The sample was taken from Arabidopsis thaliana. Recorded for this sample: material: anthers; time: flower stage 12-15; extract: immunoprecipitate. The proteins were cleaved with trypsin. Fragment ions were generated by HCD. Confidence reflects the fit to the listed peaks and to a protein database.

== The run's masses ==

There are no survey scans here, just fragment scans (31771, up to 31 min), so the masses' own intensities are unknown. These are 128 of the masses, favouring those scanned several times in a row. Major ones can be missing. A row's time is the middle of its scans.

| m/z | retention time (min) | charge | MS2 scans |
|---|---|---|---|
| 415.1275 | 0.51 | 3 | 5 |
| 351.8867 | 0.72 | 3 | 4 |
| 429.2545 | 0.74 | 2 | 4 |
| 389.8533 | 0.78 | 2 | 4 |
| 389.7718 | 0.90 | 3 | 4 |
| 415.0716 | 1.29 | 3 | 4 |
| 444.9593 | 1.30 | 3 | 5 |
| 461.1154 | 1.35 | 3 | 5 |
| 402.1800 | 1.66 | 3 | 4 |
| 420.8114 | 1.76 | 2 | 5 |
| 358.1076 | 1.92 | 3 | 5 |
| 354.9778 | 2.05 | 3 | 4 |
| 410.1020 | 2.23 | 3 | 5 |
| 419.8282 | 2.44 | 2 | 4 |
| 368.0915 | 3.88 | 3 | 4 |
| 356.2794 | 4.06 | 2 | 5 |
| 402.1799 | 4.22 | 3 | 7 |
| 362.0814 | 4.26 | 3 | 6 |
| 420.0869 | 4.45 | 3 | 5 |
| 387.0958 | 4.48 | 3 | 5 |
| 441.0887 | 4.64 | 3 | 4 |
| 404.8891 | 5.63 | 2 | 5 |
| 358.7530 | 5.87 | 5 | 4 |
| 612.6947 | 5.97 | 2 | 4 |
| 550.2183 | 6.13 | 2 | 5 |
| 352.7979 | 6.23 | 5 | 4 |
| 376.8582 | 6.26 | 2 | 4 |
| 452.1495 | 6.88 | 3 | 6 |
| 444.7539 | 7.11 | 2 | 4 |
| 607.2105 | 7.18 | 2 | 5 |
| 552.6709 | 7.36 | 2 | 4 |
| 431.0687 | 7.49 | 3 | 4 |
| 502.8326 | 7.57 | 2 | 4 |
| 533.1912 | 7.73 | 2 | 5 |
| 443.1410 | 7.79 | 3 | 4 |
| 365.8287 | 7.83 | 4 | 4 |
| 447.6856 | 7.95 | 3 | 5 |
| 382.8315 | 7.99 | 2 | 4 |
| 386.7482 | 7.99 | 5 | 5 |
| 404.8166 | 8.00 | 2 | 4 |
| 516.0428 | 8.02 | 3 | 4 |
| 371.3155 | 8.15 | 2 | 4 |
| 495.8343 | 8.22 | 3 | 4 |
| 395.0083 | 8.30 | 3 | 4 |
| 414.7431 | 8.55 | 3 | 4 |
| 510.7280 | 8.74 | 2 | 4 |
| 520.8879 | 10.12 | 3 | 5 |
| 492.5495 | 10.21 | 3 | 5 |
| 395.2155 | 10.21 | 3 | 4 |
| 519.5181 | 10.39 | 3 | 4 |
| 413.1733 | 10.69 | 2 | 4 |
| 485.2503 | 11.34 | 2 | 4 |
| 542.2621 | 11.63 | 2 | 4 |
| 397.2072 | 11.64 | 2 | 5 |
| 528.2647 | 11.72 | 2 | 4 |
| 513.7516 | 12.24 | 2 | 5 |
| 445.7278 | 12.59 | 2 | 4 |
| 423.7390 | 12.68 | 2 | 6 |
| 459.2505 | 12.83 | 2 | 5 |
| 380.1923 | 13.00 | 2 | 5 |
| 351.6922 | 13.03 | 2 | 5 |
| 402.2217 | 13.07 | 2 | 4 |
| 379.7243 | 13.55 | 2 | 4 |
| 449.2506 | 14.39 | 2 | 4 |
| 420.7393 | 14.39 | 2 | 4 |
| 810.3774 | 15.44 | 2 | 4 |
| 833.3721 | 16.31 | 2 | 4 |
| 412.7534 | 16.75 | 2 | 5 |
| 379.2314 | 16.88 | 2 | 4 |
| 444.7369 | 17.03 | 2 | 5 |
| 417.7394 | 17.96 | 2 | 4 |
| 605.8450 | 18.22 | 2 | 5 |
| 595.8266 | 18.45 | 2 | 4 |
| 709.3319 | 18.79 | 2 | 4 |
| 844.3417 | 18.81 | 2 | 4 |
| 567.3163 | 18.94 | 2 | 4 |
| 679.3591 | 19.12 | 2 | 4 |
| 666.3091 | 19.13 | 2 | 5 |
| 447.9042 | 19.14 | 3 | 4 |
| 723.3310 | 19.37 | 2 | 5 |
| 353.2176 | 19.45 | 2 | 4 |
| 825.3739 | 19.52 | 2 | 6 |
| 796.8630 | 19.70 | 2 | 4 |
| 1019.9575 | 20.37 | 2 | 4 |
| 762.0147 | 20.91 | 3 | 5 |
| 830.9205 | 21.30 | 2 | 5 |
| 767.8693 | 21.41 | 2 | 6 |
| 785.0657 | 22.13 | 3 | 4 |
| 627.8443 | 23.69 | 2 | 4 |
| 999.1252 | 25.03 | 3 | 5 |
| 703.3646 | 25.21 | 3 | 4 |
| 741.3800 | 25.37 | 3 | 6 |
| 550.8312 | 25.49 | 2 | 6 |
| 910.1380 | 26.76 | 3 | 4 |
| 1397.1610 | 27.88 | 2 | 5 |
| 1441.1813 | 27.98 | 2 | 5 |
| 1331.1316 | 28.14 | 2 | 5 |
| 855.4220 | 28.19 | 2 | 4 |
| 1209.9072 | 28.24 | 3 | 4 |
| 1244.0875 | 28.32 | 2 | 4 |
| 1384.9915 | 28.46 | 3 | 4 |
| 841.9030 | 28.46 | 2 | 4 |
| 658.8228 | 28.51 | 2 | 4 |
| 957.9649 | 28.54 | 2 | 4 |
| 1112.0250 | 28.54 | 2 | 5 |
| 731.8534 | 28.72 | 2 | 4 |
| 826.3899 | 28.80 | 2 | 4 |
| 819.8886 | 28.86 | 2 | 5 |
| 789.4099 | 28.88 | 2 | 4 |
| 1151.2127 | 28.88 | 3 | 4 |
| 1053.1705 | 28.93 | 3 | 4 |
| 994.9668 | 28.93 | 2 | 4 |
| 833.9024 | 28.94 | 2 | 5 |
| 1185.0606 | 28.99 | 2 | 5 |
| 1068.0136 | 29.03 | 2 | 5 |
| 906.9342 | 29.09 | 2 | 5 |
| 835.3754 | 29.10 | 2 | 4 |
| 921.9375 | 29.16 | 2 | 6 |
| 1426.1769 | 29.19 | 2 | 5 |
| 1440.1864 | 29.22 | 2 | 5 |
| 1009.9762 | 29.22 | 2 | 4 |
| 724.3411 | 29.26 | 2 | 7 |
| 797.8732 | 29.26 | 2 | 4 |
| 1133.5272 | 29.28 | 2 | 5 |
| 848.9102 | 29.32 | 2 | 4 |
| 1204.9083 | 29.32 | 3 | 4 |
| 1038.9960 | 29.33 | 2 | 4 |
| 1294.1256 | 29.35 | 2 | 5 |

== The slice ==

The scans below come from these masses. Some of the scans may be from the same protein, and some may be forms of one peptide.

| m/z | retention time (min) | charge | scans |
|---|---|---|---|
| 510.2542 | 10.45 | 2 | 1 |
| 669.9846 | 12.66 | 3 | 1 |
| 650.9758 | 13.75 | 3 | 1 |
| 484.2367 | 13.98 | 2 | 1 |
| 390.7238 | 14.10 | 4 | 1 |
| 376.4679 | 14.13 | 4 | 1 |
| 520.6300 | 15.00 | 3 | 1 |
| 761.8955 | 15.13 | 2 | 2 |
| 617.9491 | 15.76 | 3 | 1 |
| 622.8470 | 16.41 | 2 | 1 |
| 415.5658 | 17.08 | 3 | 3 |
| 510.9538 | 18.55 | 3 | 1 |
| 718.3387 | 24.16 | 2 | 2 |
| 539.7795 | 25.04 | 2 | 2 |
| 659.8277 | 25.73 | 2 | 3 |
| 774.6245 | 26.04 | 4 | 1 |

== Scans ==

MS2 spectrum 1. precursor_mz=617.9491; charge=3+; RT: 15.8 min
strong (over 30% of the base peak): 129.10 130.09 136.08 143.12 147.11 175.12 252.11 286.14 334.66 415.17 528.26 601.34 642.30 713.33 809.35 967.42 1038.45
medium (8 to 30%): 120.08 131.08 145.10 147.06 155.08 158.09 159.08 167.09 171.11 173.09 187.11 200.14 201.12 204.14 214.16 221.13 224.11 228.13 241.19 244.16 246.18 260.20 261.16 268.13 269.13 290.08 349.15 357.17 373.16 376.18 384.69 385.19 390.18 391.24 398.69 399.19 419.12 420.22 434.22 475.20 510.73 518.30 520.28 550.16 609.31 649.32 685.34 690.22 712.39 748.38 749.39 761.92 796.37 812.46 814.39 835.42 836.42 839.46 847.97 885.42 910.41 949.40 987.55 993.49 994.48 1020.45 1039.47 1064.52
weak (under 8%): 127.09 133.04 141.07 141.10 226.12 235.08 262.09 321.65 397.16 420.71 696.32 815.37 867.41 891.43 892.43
Peak identities:
mz,ion
147.11,y1+
260.20,y2+
391.24,y3+
520.28,y4+
649.32,y5+
809.35,y6+
910.41,y7+
967.42,y8+
1038.45,y9+
252.11,b2+
415.17,b3+
528.26,b4+
642.30,b5+
321.65,b5++
713.33,b6+
357.17,b6++
814.39,b7+
885.42,b8+
129.10,y1-H2O+
130.09,y1-NH3+
949.40,y8-H2O+
475.20,y8-H2O++
1020.45,y9-H2O+
510.73,y9-H2O++
397.16,b3-H2O+
696.32,b6-NH3+
796.37,b7-H2O+
398.69,b7-H2O++
399.19,b7-NH3++
867.41,b8-H2O+
224.11,a2+
685.34,a6+
131.08,internal-GT-CO
141.07,internal-GT-H2O
145.10,internal-AT-CO
155.08,internal-AT-H2O
159.08,internal-GT
173.09,internal-AT
200.14,internal-LN-CO
228.13,internal-LN
262.09,internal-TC[Carbamidomethyl]
290.08,internal-C[Carbamidomethyl]E
419.12,internal-C[Carbamidomethyl]EE
550.16,internal-C[Carbamidomethyl]EEM
133.04,imm. C(cam)
136.08,imm. Y
Top candidate: [Carbamidomethyl]-GHYLNATAGTC[Carbamidomethyl]EEMIK (outside chance); else [Carbamidomethyl]-GHYLNATAGTC[Carbamidomethyl]EEMLK (outside chance); else GH[Carbamidomethyl]YLNATAGTC[Carbamidomethyl]EEMIK (outside chance)
From: Ribulose bisphosphate carboxylase large chain (rbcL, O03042) (or a close relative), if the peptide is right

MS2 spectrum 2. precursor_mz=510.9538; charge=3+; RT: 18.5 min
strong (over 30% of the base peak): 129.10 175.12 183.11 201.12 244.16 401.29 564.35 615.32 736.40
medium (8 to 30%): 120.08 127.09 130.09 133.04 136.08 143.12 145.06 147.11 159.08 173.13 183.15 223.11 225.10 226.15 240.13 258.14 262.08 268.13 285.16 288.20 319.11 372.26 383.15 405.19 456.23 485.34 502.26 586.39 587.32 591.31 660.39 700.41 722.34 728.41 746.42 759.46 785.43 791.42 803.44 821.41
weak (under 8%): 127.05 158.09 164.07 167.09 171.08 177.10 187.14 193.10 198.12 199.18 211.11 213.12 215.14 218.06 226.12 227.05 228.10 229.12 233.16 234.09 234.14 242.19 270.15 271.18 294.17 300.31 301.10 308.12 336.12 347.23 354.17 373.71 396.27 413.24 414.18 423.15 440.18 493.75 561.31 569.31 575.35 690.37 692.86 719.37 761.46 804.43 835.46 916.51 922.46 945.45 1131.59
Peak identities:
mz,ion
147.11,y1+
244.16,y2+
372.26,y3+
485.34,y4+
586.39,y5+
746.42,y6+
373.71,y6++
803.44,y7+
405.19,b3+
615.32,b5+
728.41,b6+
785.43,b7+
945.45,b8+
692.86,b12++
129.10,y1-H2O+
130.09,y1-NH3+
226.15,y2-H2O+
164.07,a1+
700.41,a6+
301.10,internal-GC[Carbamidomethyl]T-H2O
319.11,internal-GC[Carbamidomethyl]T
133.04,imm. C(cam)
136.08,imm. Y
Top candidate: [Formyl]-YGRPLLGC[Carbamidomethyl]TIKPK (favoured)
From: Ribulose bisphosphate carboxylase large chain (rbcL, O03042), if the peptide is right

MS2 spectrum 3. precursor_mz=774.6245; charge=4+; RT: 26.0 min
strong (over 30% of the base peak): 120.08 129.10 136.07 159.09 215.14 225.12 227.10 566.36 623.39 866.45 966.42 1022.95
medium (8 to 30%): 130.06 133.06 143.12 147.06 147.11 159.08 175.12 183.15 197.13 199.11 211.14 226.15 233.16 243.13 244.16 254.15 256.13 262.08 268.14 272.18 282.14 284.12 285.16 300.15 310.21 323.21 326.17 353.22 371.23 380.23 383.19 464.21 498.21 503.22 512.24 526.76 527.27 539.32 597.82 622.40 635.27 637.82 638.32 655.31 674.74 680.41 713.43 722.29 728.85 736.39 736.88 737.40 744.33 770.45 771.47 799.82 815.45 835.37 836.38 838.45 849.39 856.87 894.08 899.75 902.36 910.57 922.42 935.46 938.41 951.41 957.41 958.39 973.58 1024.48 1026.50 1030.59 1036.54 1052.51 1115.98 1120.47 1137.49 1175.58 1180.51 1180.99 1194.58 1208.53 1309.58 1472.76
Peak identities: none
Top candidate: not identified

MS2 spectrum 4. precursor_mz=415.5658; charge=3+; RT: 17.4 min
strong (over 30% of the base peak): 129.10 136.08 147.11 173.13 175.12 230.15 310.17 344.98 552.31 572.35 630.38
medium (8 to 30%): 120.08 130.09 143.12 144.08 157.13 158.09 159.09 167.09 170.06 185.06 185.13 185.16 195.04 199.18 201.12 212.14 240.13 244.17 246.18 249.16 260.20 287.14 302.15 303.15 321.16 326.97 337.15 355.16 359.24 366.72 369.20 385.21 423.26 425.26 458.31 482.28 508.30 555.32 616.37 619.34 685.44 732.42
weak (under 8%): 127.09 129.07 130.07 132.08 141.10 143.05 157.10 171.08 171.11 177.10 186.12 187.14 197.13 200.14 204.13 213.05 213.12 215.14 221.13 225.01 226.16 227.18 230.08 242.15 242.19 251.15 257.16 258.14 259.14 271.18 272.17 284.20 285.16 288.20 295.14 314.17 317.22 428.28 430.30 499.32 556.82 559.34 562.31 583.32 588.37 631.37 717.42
Peak identities:
mz,ion
175.12,y1+
369.20,y2+
482.28,y3+
619.34,y4+
310.17,y4++
732.42,y5+
366.72,y5++
423.26,y6++
508.30,y8++
230.08,b2+
158.09,y1-NH3+
556.82,y9-NH3++
213.05,b2-NH3+
Top candidate: DNGLLLHIH[Carbamidomethyl]R (favoured)
From: Ribulose bisphosphate carboxylase large chain (rbcL, O03042), if the peptide is right

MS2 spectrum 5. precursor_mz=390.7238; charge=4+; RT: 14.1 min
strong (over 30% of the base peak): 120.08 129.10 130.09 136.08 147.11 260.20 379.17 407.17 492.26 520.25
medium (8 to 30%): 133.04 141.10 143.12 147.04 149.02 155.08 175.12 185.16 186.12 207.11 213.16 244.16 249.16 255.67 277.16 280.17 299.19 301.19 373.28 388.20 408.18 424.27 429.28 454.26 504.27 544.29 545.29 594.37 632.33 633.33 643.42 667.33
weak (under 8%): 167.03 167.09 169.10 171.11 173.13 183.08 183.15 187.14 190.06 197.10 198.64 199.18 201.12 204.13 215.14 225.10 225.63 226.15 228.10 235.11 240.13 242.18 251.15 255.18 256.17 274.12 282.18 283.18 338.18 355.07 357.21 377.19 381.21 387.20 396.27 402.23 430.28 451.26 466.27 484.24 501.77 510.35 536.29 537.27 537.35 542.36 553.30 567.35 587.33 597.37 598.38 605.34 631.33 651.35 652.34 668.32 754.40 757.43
Peak identities:
mz,ion
147.11,y1+
244.16,y2+
429.28,y3+
542.36,y4+
643.42,y5+
402.23,y6++
466.27,y12+++
377.19,b3+
587.33,b5+
757.43,b7+
129.10,y1-H2O+
130.09,y1-NH3+
226.15,y2-H2O+
424.27,internal-GRPL
133.04,imm. C(cam)
136.08,imm. Y
Top candidate: YGRPLLGC[Carbamidomethyl]TIK[Carbamidomethyl]PK (favoured)
From: Ribulose bisphosphate carboxylase large chain (rbcL, O03042), if the peptide is right

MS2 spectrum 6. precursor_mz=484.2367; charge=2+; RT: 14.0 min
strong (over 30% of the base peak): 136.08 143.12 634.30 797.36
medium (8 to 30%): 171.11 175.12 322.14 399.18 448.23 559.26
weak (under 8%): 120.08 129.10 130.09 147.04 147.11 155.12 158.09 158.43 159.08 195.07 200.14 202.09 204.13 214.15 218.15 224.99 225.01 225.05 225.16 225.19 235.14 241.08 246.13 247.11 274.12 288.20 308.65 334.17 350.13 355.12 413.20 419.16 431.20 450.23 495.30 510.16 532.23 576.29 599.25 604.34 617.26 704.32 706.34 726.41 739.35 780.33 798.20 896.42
Peak identities:
mz,ion
175.12,y1+
288.20,y2+
448.23,y3+
634.30,y4+
797.36,y5+
399.18,y5++
896.42,y6+
171.11,b2+
334.17,b3+
158.09,y1-NH3+
431.20,y3-NH3+
617.26,y4-NH3+
308.65,y4-H2O++
780.33,y5-NH3+
143.12,a2+
246.13,internal-C[Carbamidomethyl]L-CO
274.12,internal-C[Carbamidomethyl]L
322.14,internal-YE[Carbamidomethyl]-CO
350.13,internal-YE[Carbamidomethyl]
510.16,internal-YE[Carbamidomethyl]C[Carbamidomethyl]
136.08,imm. Y
Top candidate: AVYE[Carbamidomethyl]C[Carbamidomethyl]LR (probable)
From: Ribulose bisphosphate carboxylase large chain (rbcL, O03042) (or a close relative)

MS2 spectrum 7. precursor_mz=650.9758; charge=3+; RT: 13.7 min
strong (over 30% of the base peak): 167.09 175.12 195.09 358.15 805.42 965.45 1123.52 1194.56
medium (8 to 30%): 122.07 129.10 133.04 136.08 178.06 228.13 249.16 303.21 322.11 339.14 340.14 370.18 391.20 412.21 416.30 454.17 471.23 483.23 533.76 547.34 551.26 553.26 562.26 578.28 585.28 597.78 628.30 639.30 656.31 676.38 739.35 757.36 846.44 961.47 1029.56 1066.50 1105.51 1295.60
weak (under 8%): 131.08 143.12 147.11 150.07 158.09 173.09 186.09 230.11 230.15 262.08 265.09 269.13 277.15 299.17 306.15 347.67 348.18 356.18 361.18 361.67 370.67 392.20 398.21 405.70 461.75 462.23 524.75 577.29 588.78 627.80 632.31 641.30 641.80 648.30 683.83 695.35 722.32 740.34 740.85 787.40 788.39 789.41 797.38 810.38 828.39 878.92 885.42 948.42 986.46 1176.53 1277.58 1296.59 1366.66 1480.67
Peak identities:
mz,ion
175.12,y1+
303.21,y2+
416.30,y3+
547.34,y4+
676.38,y5+
805.42,y6+
965.45,y7+
483.23,y7++
1066.50,y8+
533.76,y8++
1123.52,y9+
562.26,y9++
1194.56,y10+
597.78,y10++
1295.60,y11+
648.30,y11++
1366.66,y12+
683.83,y12++
740.85,y13++
797.38,y14++
878.92,y15++
195.09,b2+
358.15,b3+
471.23,b4+
585.28,b5+
656.31,b6+
757.36,b7+
828.39,b8+
885.42,b9+
986.46,b10+
158.09,y1-NH3+
787.40,y6-H2O+
788.39,y6-NH3+
948.42,y7-NH3+
524.75,y8-H2O++
1105.51,y9-H2O+
553.26,y9-H2O++
1176.53,y10-H2O+
588.78,y10-H2O++
340.14,b3-H2O+
739.35,b7-H2O+
740.34,b7-NH3+
370.18,b7-H2O++
370.67,b7-NH3++
810.38,b8-H2O+
405.70,b8-H2O++
167.09,a2+
173.09,internal-AT
186.09,internal-NA
228.13,internal-LN
230.11,internal-TAG
249.16,internal-YL-CO
262.08,internal-TC[Carbamidomethyl]
277.15,internal-YL
299.17,internal-LNA
391.20,internal-YLN
462.23,internal-YLNA
133.04,imm. C(cam)
136.08,imm. Y
Top candidate: GHYLNATAGTC[Carbamidomethyl]EEMIKR (uncertain); else GHYLNATAGTC[Carbamidomethyl]EEMLKR (uncertain)
The I/L forms fit the peaks equally well.
From: Ribulose bisphosphate carboxylase large chain (rbcL, O03042) (or a close relative)

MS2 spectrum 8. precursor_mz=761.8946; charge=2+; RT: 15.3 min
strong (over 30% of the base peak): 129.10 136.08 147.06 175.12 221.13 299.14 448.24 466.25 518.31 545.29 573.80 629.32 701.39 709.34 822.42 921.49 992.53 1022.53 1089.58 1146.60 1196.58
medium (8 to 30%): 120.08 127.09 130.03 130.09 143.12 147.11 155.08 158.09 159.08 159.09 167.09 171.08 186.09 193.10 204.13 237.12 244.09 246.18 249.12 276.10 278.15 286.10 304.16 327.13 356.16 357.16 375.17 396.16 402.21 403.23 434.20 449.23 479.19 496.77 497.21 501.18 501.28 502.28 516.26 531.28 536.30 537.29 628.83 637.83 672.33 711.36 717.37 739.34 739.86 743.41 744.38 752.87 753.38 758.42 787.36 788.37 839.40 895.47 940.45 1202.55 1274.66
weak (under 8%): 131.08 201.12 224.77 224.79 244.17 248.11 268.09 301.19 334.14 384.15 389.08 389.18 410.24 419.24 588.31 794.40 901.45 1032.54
Peak identities:
mz,ion
175.12,y1+
304.16,y2+
403.23,y3+
531.28,y4+
701.39,y6+
895.47,y7+
448.24,y7++
992.53,y8+
496.77,y8++
1089.58,y9+
545.29,y9++
1146.60,y10+
573.80,y10++
1274.66,y11+
637.83,y11++
711.36,y12++
249.12,b2+
434.20,b4+
158.09,y1-NH3+
628.83,y11-H2O++
629.32,y11-NH3++
221.13,a2+
753.38,p-NH3++
120.08,imm. F
Top candidate: TFQGPPH[Carbamidomethyl]GIQVER (favoured)
From: Ribulose bisphosphate carboxylase large chain (rbcL, O03042), if the peptide is right

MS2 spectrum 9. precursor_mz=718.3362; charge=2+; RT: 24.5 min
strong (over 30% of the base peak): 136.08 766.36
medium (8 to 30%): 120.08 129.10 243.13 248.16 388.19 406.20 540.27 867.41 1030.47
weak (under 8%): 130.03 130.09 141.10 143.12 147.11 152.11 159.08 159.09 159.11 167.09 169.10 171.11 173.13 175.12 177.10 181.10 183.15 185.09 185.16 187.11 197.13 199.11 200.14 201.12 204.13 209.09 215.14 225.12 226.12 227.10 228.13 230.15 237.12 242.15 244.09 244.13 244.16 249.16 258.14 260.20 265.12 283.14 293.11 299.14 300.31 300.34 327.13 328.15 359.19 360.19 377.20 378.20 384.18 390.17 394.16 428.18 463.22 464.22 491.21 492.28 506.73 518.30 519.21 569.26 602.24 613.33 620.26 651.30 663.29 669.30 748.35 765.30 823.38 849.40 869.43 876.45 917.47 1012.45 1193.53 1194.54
Peak identities:
mz,ion
147.11,y1+
248.16,y2+
377.20,y3+
540.27,y4+
669.30,y5+
766.36,y6+
867.41,y7+
1030.47,y8+
1193.53,y9+
243.13,b2+
406.20,b3+
569.26,b4+
129.10,y1-H2O+
130.09,y1-NH3+
230.15,y2-H2O+
359.19,y3-H2O+
651.30,y5-H2O+
748.35,y6-H2O+
849.40,y7-H2O+
506.73,y8-H2O++
225.12,b2-H2O+
388.19,b3-H2O+
215.14,a2+
378.20,a3+
171.11,internal-TP-CO
181.10,internal-TP-H2O
199.11,internal-TP
227.10,internal-PE
237.12,internal-TY-CO
265.12,internal-TY
293.11,internal-EY
299.14,internal-YY-CO
327.13,internal-YY
328.15,internal-TPE
390.17,internal-PEY
394.16,internal-YET
428.18,internal-TYY
491.21,internal-YTPE
519.21,internal-PEYE
620.26,internal-PEYET
136.08,imm. Y
1194.54,y9+ M+1
Top candidate: [Formyl]-LTYYTPEYETK (probable)
From: Ribulose bisphosphate carboxylase large chain (rbcL, O03042)

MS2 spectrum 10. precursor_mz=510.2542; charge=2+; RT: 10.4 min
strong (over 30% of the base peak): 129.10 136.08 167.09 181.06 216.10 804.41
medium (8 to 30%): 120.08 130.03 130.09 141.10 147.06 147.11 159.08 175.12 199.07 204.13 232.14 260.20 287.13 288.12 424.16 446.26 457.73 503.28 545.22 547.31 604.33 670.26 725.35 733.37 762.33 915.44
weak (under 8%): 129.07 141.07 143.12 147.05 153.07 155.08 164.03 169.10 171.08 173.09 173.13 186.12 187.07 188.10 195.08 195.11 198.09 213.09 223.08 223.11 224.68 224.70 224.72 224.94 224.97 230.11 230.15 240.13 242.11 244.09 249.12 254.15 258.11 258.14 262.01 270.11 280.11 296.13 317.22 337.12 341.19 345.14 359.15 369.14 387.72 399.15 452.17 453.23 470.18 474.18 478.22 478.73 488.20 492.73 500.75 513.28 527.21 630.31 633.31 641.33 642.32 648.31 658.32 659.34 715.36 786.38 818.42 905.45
Peak identities:
mz,ion
147.11,y1+
260.20,y2+
446.26,y3+
503.28,y4+
604.33,y5+
733.37,y6+
804.41,y7+
216.10,b2+
287.13,b3+
129.10,y1-H2O+
130.09,y1-NH3+
715.36,y6-H2O+
915.44,y8-NH3+
457.73,y8-H2O++
198.09,b2-H2O+
199.07,b2-NH3+
270.11,b3-NH3+
399.15,b4-NH3+
188.10,a2+
288.12,internal-ETG
345.14,internal-TGE[Carbamidomethyl]
474.18,internal-ETGE[Carbamidomethyl]
Top candidate: SQAETGE[Carbamidomethyl]IK (uncertain); else SQAE[Carbamidomethyl]TGEIK (outside chance)
The fragments leave the site open.
From: Ribulose bisphosphate carboxylase large chain (rbcL, O03042), if the peptide is right

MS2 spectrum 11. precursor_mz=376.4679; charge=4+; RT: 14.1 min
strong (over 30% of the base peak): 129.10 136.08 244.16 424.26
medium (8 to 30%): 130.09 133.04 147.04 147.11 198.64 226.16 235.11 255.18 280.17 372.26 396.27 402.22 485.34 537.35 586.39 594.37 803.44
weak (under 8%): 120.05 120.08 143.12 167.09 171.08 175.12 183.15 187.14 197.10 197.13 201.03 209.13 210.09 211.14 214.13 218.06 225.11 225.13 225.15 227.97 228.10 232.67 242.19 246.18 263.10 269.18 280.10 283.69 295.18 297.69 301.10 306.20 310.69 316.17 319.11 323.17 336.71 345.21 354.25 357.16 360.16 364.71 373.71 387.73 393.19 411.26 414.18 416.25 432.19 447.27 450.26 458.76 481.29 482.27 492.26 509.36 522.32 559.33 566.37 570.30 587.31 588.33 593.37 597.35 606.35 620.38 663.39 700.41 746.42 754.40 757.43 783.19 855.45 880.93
Peak identities:
mz,ion
147.11,y1+
244.16,y2+
372.26,y3+
485.34,y4+
586.39,y5+
746.42,y6+
373.71,y6++
803.44,y7+
402.22,y7++
458.76,y8++
447.27,y12+++
700.41,b6+
757.43,b7+
129.10,y1-H2O+
130.09,y1-NH3+
226.16,y2-H2O+
364.71,y6-H2O++
450.26,y8-NH3++
360.16,b3-NH3+
570.30,b5-NH3+
301.10,internal-GC[Carbamidomethyl]T-H2O
319.11,internal-GC[Carbamidomethyl]T
424.26,internal-GRPL
432.19,internal-LGC[Carbamidomethyl]T
133.04,imm. C(cam)
136.08,imm. Y
Top candidate: YGRPLLGC[Carbamidomethyl]TIKPK (secure)
From: Ribulose bisphosphate carboxylase large chain (rbcL, O03042)

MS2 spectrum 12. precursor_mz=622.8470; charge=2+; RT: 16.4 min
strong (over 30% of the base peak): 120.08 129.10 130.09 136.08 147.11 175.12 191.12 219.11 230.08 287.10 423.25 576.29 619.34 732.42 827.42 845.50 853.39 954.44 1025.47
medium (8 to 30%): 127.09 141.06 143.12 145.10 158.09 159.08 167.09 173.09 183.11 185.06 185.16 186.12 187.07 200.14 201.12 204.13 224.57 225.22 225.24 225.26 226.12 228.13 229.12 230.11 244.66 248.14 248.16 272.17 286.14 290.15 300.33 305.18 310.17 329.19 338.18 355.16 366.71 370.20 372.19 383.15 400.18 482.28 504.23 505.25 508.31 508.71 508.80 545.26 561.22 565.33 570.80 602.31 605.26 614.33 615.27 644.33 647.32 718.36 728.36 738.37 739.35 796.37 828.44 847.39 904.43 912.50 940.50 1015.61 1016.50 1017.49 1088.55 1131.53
Peak identities:
mz,ion
175.12,y1+
482.28,y3+
619.34,y4+
732.42,y5+
366.71,y5++
845.50,y6+
423.25,y6++
1015.61,y8+
508.31,y8++
565.33,y9++
230.08,b2+
287.10,b3+
400.18,b4+
158.09,y1-NH3+
602.31,y4-NH3+
383.15,b4-NH3+
372.19,a4+
614.33,p-NH3++
Top candidate: DNGLLLHIH[Carbamidomethyl]R (favoured)
From: Ribulose bisphosphate carboxylase large chain (rbcL, O03042), if the peptide is right

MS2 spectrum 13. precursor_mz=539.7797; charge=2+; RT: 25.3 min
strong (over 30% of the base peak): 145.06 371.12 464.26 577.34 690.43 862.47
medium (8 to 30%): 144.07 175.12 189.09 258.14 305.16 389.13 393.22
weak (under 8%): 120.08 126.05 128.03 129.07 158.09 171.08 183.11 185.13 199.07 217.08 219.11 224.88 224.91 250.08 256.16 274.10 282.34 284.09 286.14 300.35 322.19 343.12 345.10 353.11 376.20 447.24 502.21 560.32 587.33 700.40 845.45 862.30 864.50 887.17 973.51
Peak identities:
mz,ion
175.12,y1+
322.19,y2+
393.22,y3+
464.26,y4+
577.34,y5+
690.43,y6+
862.47,y7+
217.08,b2+
389.13,b3+
502.21,b4+
158.09,y1-NH3+
305.16,y2-NH3+
376.20,y3-NH3+
447.24,y4-NH3+
560.32,y5-NH3+
845.45,y7-NH3+
199.07,b2-H2O+
371.12,b3-H2O+
189.09,a2+
185.13,internal-LA
219.11,internal-AF
256.16,internal-LAA
258.14,internal-D[Carbamidomethyl]I-CO
274.10,internal-TD[Carbamidomethyl]
286.14,internal-D[Carbamidomethyl]I
120.08,imm. F
Top candidate: DTD[Carbamidomethyl]ILAAFR (favoured)
From: Ribulose bisphosphate carboxylase large chain (rbcL, O03042), if the peptide is right

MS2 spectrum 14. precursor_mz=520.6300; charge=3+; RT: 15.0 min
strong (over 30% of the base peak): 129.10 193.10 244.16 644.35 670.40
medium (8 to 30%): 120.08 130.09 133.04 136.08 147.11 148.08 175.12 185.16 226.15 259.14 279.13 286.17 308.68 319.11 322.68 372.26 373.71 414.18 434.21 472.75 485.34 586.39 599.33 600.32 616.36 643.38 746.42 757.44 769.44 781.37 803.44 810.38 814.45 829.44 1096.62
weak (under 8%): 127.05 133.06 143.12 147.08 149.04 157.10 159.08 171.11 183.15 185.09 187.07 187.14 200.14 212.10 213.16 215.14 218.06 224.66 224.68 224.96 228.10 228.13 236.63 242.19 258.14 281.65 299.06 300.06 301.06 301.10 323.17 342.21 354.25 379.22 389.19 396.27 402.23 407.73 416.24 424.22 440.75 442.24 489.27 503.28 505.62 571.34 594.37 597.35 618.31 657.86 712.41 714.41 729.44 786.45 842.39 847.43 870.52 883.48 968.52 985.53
Relative to scan 11, the neutral mass is about 57.03 Da heavier. Recurring here: that scan's y2+, y3+, y4+, y5+, y6+, y6++, y7+ and y7++. Shifted by that mass: that scan's b6+ to 757.44, b7+ to 814.45.
Peak identities:
mz,ion
147.11,y1+
244.16,y2+
372.26,y3+
485.34,y4+
586.39,y5+
746.42,y6+
373.71,y6++
803.44,y7+
402.23,y7++
670.40,y12++
434.21,b3+
644.35,b5+
322.68,b5++
757.44,b6+
379.22,b6++
814.45,b7+
407.73,b7++
129.10,y1-H2O+
130.09,y1-NH3+
226.15,y2-H2O+
354.25,y3-H2O+
193.10,a1+
616.36,a5+
729.44,a6+
301.10,internal-GC[Carbamidomethyl]T-H2O
319.11,internal-GC[Carbamidomethyl]T
133.04,imm. C(cam)
136.08,imm. Y
Top candidate: [Carbamidomethyl]-YGRPLLGC[Carbamidomethyl]TIKPK (favoured)
From: Ribulose bisphosphate carboxylase large chain (rbcL, O03042), if the peptide is right

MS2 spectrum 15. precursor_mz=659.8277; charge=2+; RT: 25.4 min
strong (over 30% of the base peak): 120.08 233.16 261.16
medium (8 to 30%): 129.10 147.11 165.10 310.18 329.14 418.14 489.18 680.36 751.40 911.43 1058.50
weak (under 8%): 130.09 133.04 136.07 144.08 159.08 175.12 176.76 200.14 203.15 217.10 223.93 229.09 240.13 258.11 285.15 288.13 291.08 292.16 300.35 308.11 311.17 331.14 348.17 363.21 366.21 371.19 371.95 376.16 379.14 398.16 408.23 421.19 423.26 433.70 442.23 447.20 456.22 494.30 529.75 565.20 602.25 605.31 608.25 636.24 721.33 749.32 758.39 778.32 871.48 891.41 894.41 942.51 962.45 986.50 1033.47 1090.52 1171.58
Peak identities:
mz,ion
147.11,y1+
310.18,y2+
423.26,y3+
494.30,y4+
680.36,y5+
751.40,y6+
911.43,y7+
456.22,y7++
1058.50,y8+
529.75,y8++
1171.58,y9+
261.16,b2+
408.23,b3+
129.10,y1-H2O+
130.09,y1-NH3+
292.16,y2-H2O+
894.41,y7-NH3+
233.16,a2+
258.11,internal-AE[Carbamidomethyl]
308.11,internal-FC[Carbamidomethyl]
329.14,internal-AE[Carbamidomethyl]A
371.19,internal-E[Carbamidomethyl]AI
379.14,internal-FC[Carbamidomethyl]A
418.14,internal-C[Carbamidomethyl]AE[Carbamidomethyl]
421.19,internal-LFC[Carbamidomethyl]
442.23,internal-AE[Carbamidomethyl]AI
489.18,internal-C[Carbamidomethyl]AE[Carbamidomethyl]A
120.08,imm. F
133.04,imm. C(cam)
136.07,imm. Y
Top candidate: FLFC[Carbamidomethyl]AE[Carbamidomethyl]AIYK (probable)
From: Ribulose bisphosphate carboxylase large chain (rbcL, O03042)

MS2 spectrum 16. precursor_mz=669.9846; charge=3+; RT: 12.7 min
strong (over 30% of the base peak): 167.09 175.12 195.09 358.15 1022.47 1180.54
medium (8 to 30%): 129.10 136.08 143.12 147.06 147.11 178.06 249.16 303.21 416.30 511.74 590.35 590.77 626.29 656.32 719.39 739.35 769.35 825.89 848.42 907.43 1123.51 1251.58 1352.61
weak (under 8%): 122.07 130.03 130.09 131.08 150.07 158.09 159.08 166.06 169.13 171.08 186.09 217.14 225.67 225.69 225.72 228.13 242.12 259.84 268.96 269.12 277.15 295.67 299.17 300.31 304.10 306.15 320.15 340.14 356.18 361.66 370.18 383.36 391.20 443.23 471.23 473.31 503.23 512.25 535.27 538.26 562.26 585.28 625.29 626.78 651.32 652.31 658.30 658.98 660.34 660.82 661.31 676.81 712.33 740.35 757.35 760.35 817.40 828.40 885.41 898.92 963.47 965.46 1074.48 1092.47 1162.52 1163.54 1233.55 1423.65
Peak identities:
mz,ion
175.12,y1+
303.21,y2+
416.30,y3+
1022.47,y7+
511.74,y7++
1123.51,y8+
562.26,y8++
1180.54,y9+
590.77,y9++
1251.58,y10+
626.29,y10++
1352.61,y11+
676.81,y11++
1423.65,y12+
712.33,y12++
769.35,y13++
825.89,y14++
907.43,y15++
195.09,b2+
358.15,b3+
471.23,b4+
585.28,b5+
656.32,b6+
757.35,b7+
828.40,b8+
885.41,b9+
158.09,y1-NH3+
503.23,y7-NH3++
1162.52,y9-H2O+
760.35,y13-H2O++
898.92,y15-NH3++
340.14,b3-H2O+
320.15,b6-NH3++
739.35,b7-H2O+
370.18,b7-H2O++
167.09,a2+
131.08,internal-GT-CO
159.08,internal-GT
186.09,internal-NA
228.13,internal-LN
249.16,internal-YL-CO
277.15,internal-YL
299.17,internal-LNA
391.20,internal-YLN
136.08,imm. Y
Top candidate: GHYLNATAGTC[Carbamidomethyl]E[Carbamidomethyl]EMIKR (outside chance); else GHYLNATAGTC[Carbamidomethyl]E[Carbamidomethyl]EMLKR (outside chance); else GHYLNATAGTC[Carbamidomethyl]EE[Carbamidomethyl]MIKR (outside chance); else GHYLNATAGTC[Carbamidomethyl]EEM[Carbamidomethyl]IKR (outside chance)
From: Ribulose bisphosphate carboxylase large chain (rbcL, O03042) (or a close relative), if the peptide is right

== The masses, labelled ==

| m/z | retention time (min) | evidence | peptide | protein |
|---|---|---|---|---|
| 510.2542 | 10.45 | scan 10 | SQAETGE[Carbamidomethyl]IK (only a guess) | rbcL, if the peptide is right |
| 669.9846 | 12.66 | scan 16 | GHYLNATAGTC[Carbamidomethyl]E[Carbamidomethyl]EMIKR (only a guess) | rbcL (or a close relative), if the peptide is right |
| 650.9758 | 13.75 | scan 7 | GHYLNATAGTC[Carbamidomethyl]EEMIKR (I or L uncertain) | rbcL (or a close relative) |
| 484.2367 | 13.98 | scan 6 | AVYE[Carbamidomethyl]C[Carbamidomethyl]LR | rbcL (or a close relative) |
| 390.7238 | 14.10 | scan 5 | YGRPLLGC[Carbamidomethyl]TIK[Carbamidomethyl]PK (uncertain) | rbcL, if the peptide is right |
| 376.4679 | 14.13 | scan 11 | YGRPLLGC[Carbamidomethyl]TIKPK | rbcL |
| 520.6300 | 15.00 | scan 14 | [Carbamidomethyl]-YGRPLLGC[Carbamidomethyl]TIKPK (uncertain) | rbcL, if the peptide is right |
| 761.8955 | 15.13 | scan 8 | TFQGPPH[Carbamidomethyl]GIQVER (uncertain) | rbcL, if the peptide is right |
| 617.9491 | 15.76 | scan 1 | [Carbamidomethyl]-GHYLNATAGTC[Carbamidomethyl]EEMIK (only a guess) | rbcL (or a close relative), if the peptide is right |
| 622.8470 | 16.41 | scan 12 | DNGLLLHIH[Carbamidomethyl]R (uncertain) | rbcL, if the peptide is right |
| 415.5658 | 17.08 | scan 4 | DNGLLLHIH[Carbamidomethyl]R (uncertain) | rbcL, if the peptide is right |
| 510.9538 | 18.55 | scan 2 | [Formyl]-YGRPLLGC[Carbamidomethyl]TIKPK (uncertain) | rbcL, if the peptide is right |
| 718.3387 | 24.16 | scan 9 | [Formyl]-LTYYTPEYETK | rbcL |
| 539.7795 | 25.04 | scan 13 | DTD[Carbamidomethyl]ILAAFR (uncertain) | rbcL, if the peptide is right |
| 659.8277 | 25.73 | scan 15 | FLFC[Carbamidomethyl]AE[Carbamidomethyl]AIYK | rbcL |
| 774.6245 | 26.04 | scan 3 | unassigned | - |

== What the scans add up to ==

- Scans 6, 7, 9, 11 and 15: 5 peptides of Ribulose bisphosphate carboxylase large chain (rbcL, O03042). These scans cover residues 22-32, 165-177, 188-194, 218-227 and 237-253 of its 479 residues. 2 of the peptides could also come from a close relative. Scans 1, 2, 4, 5, 8, 10, 12, 13, 14 and 16 may belong here too.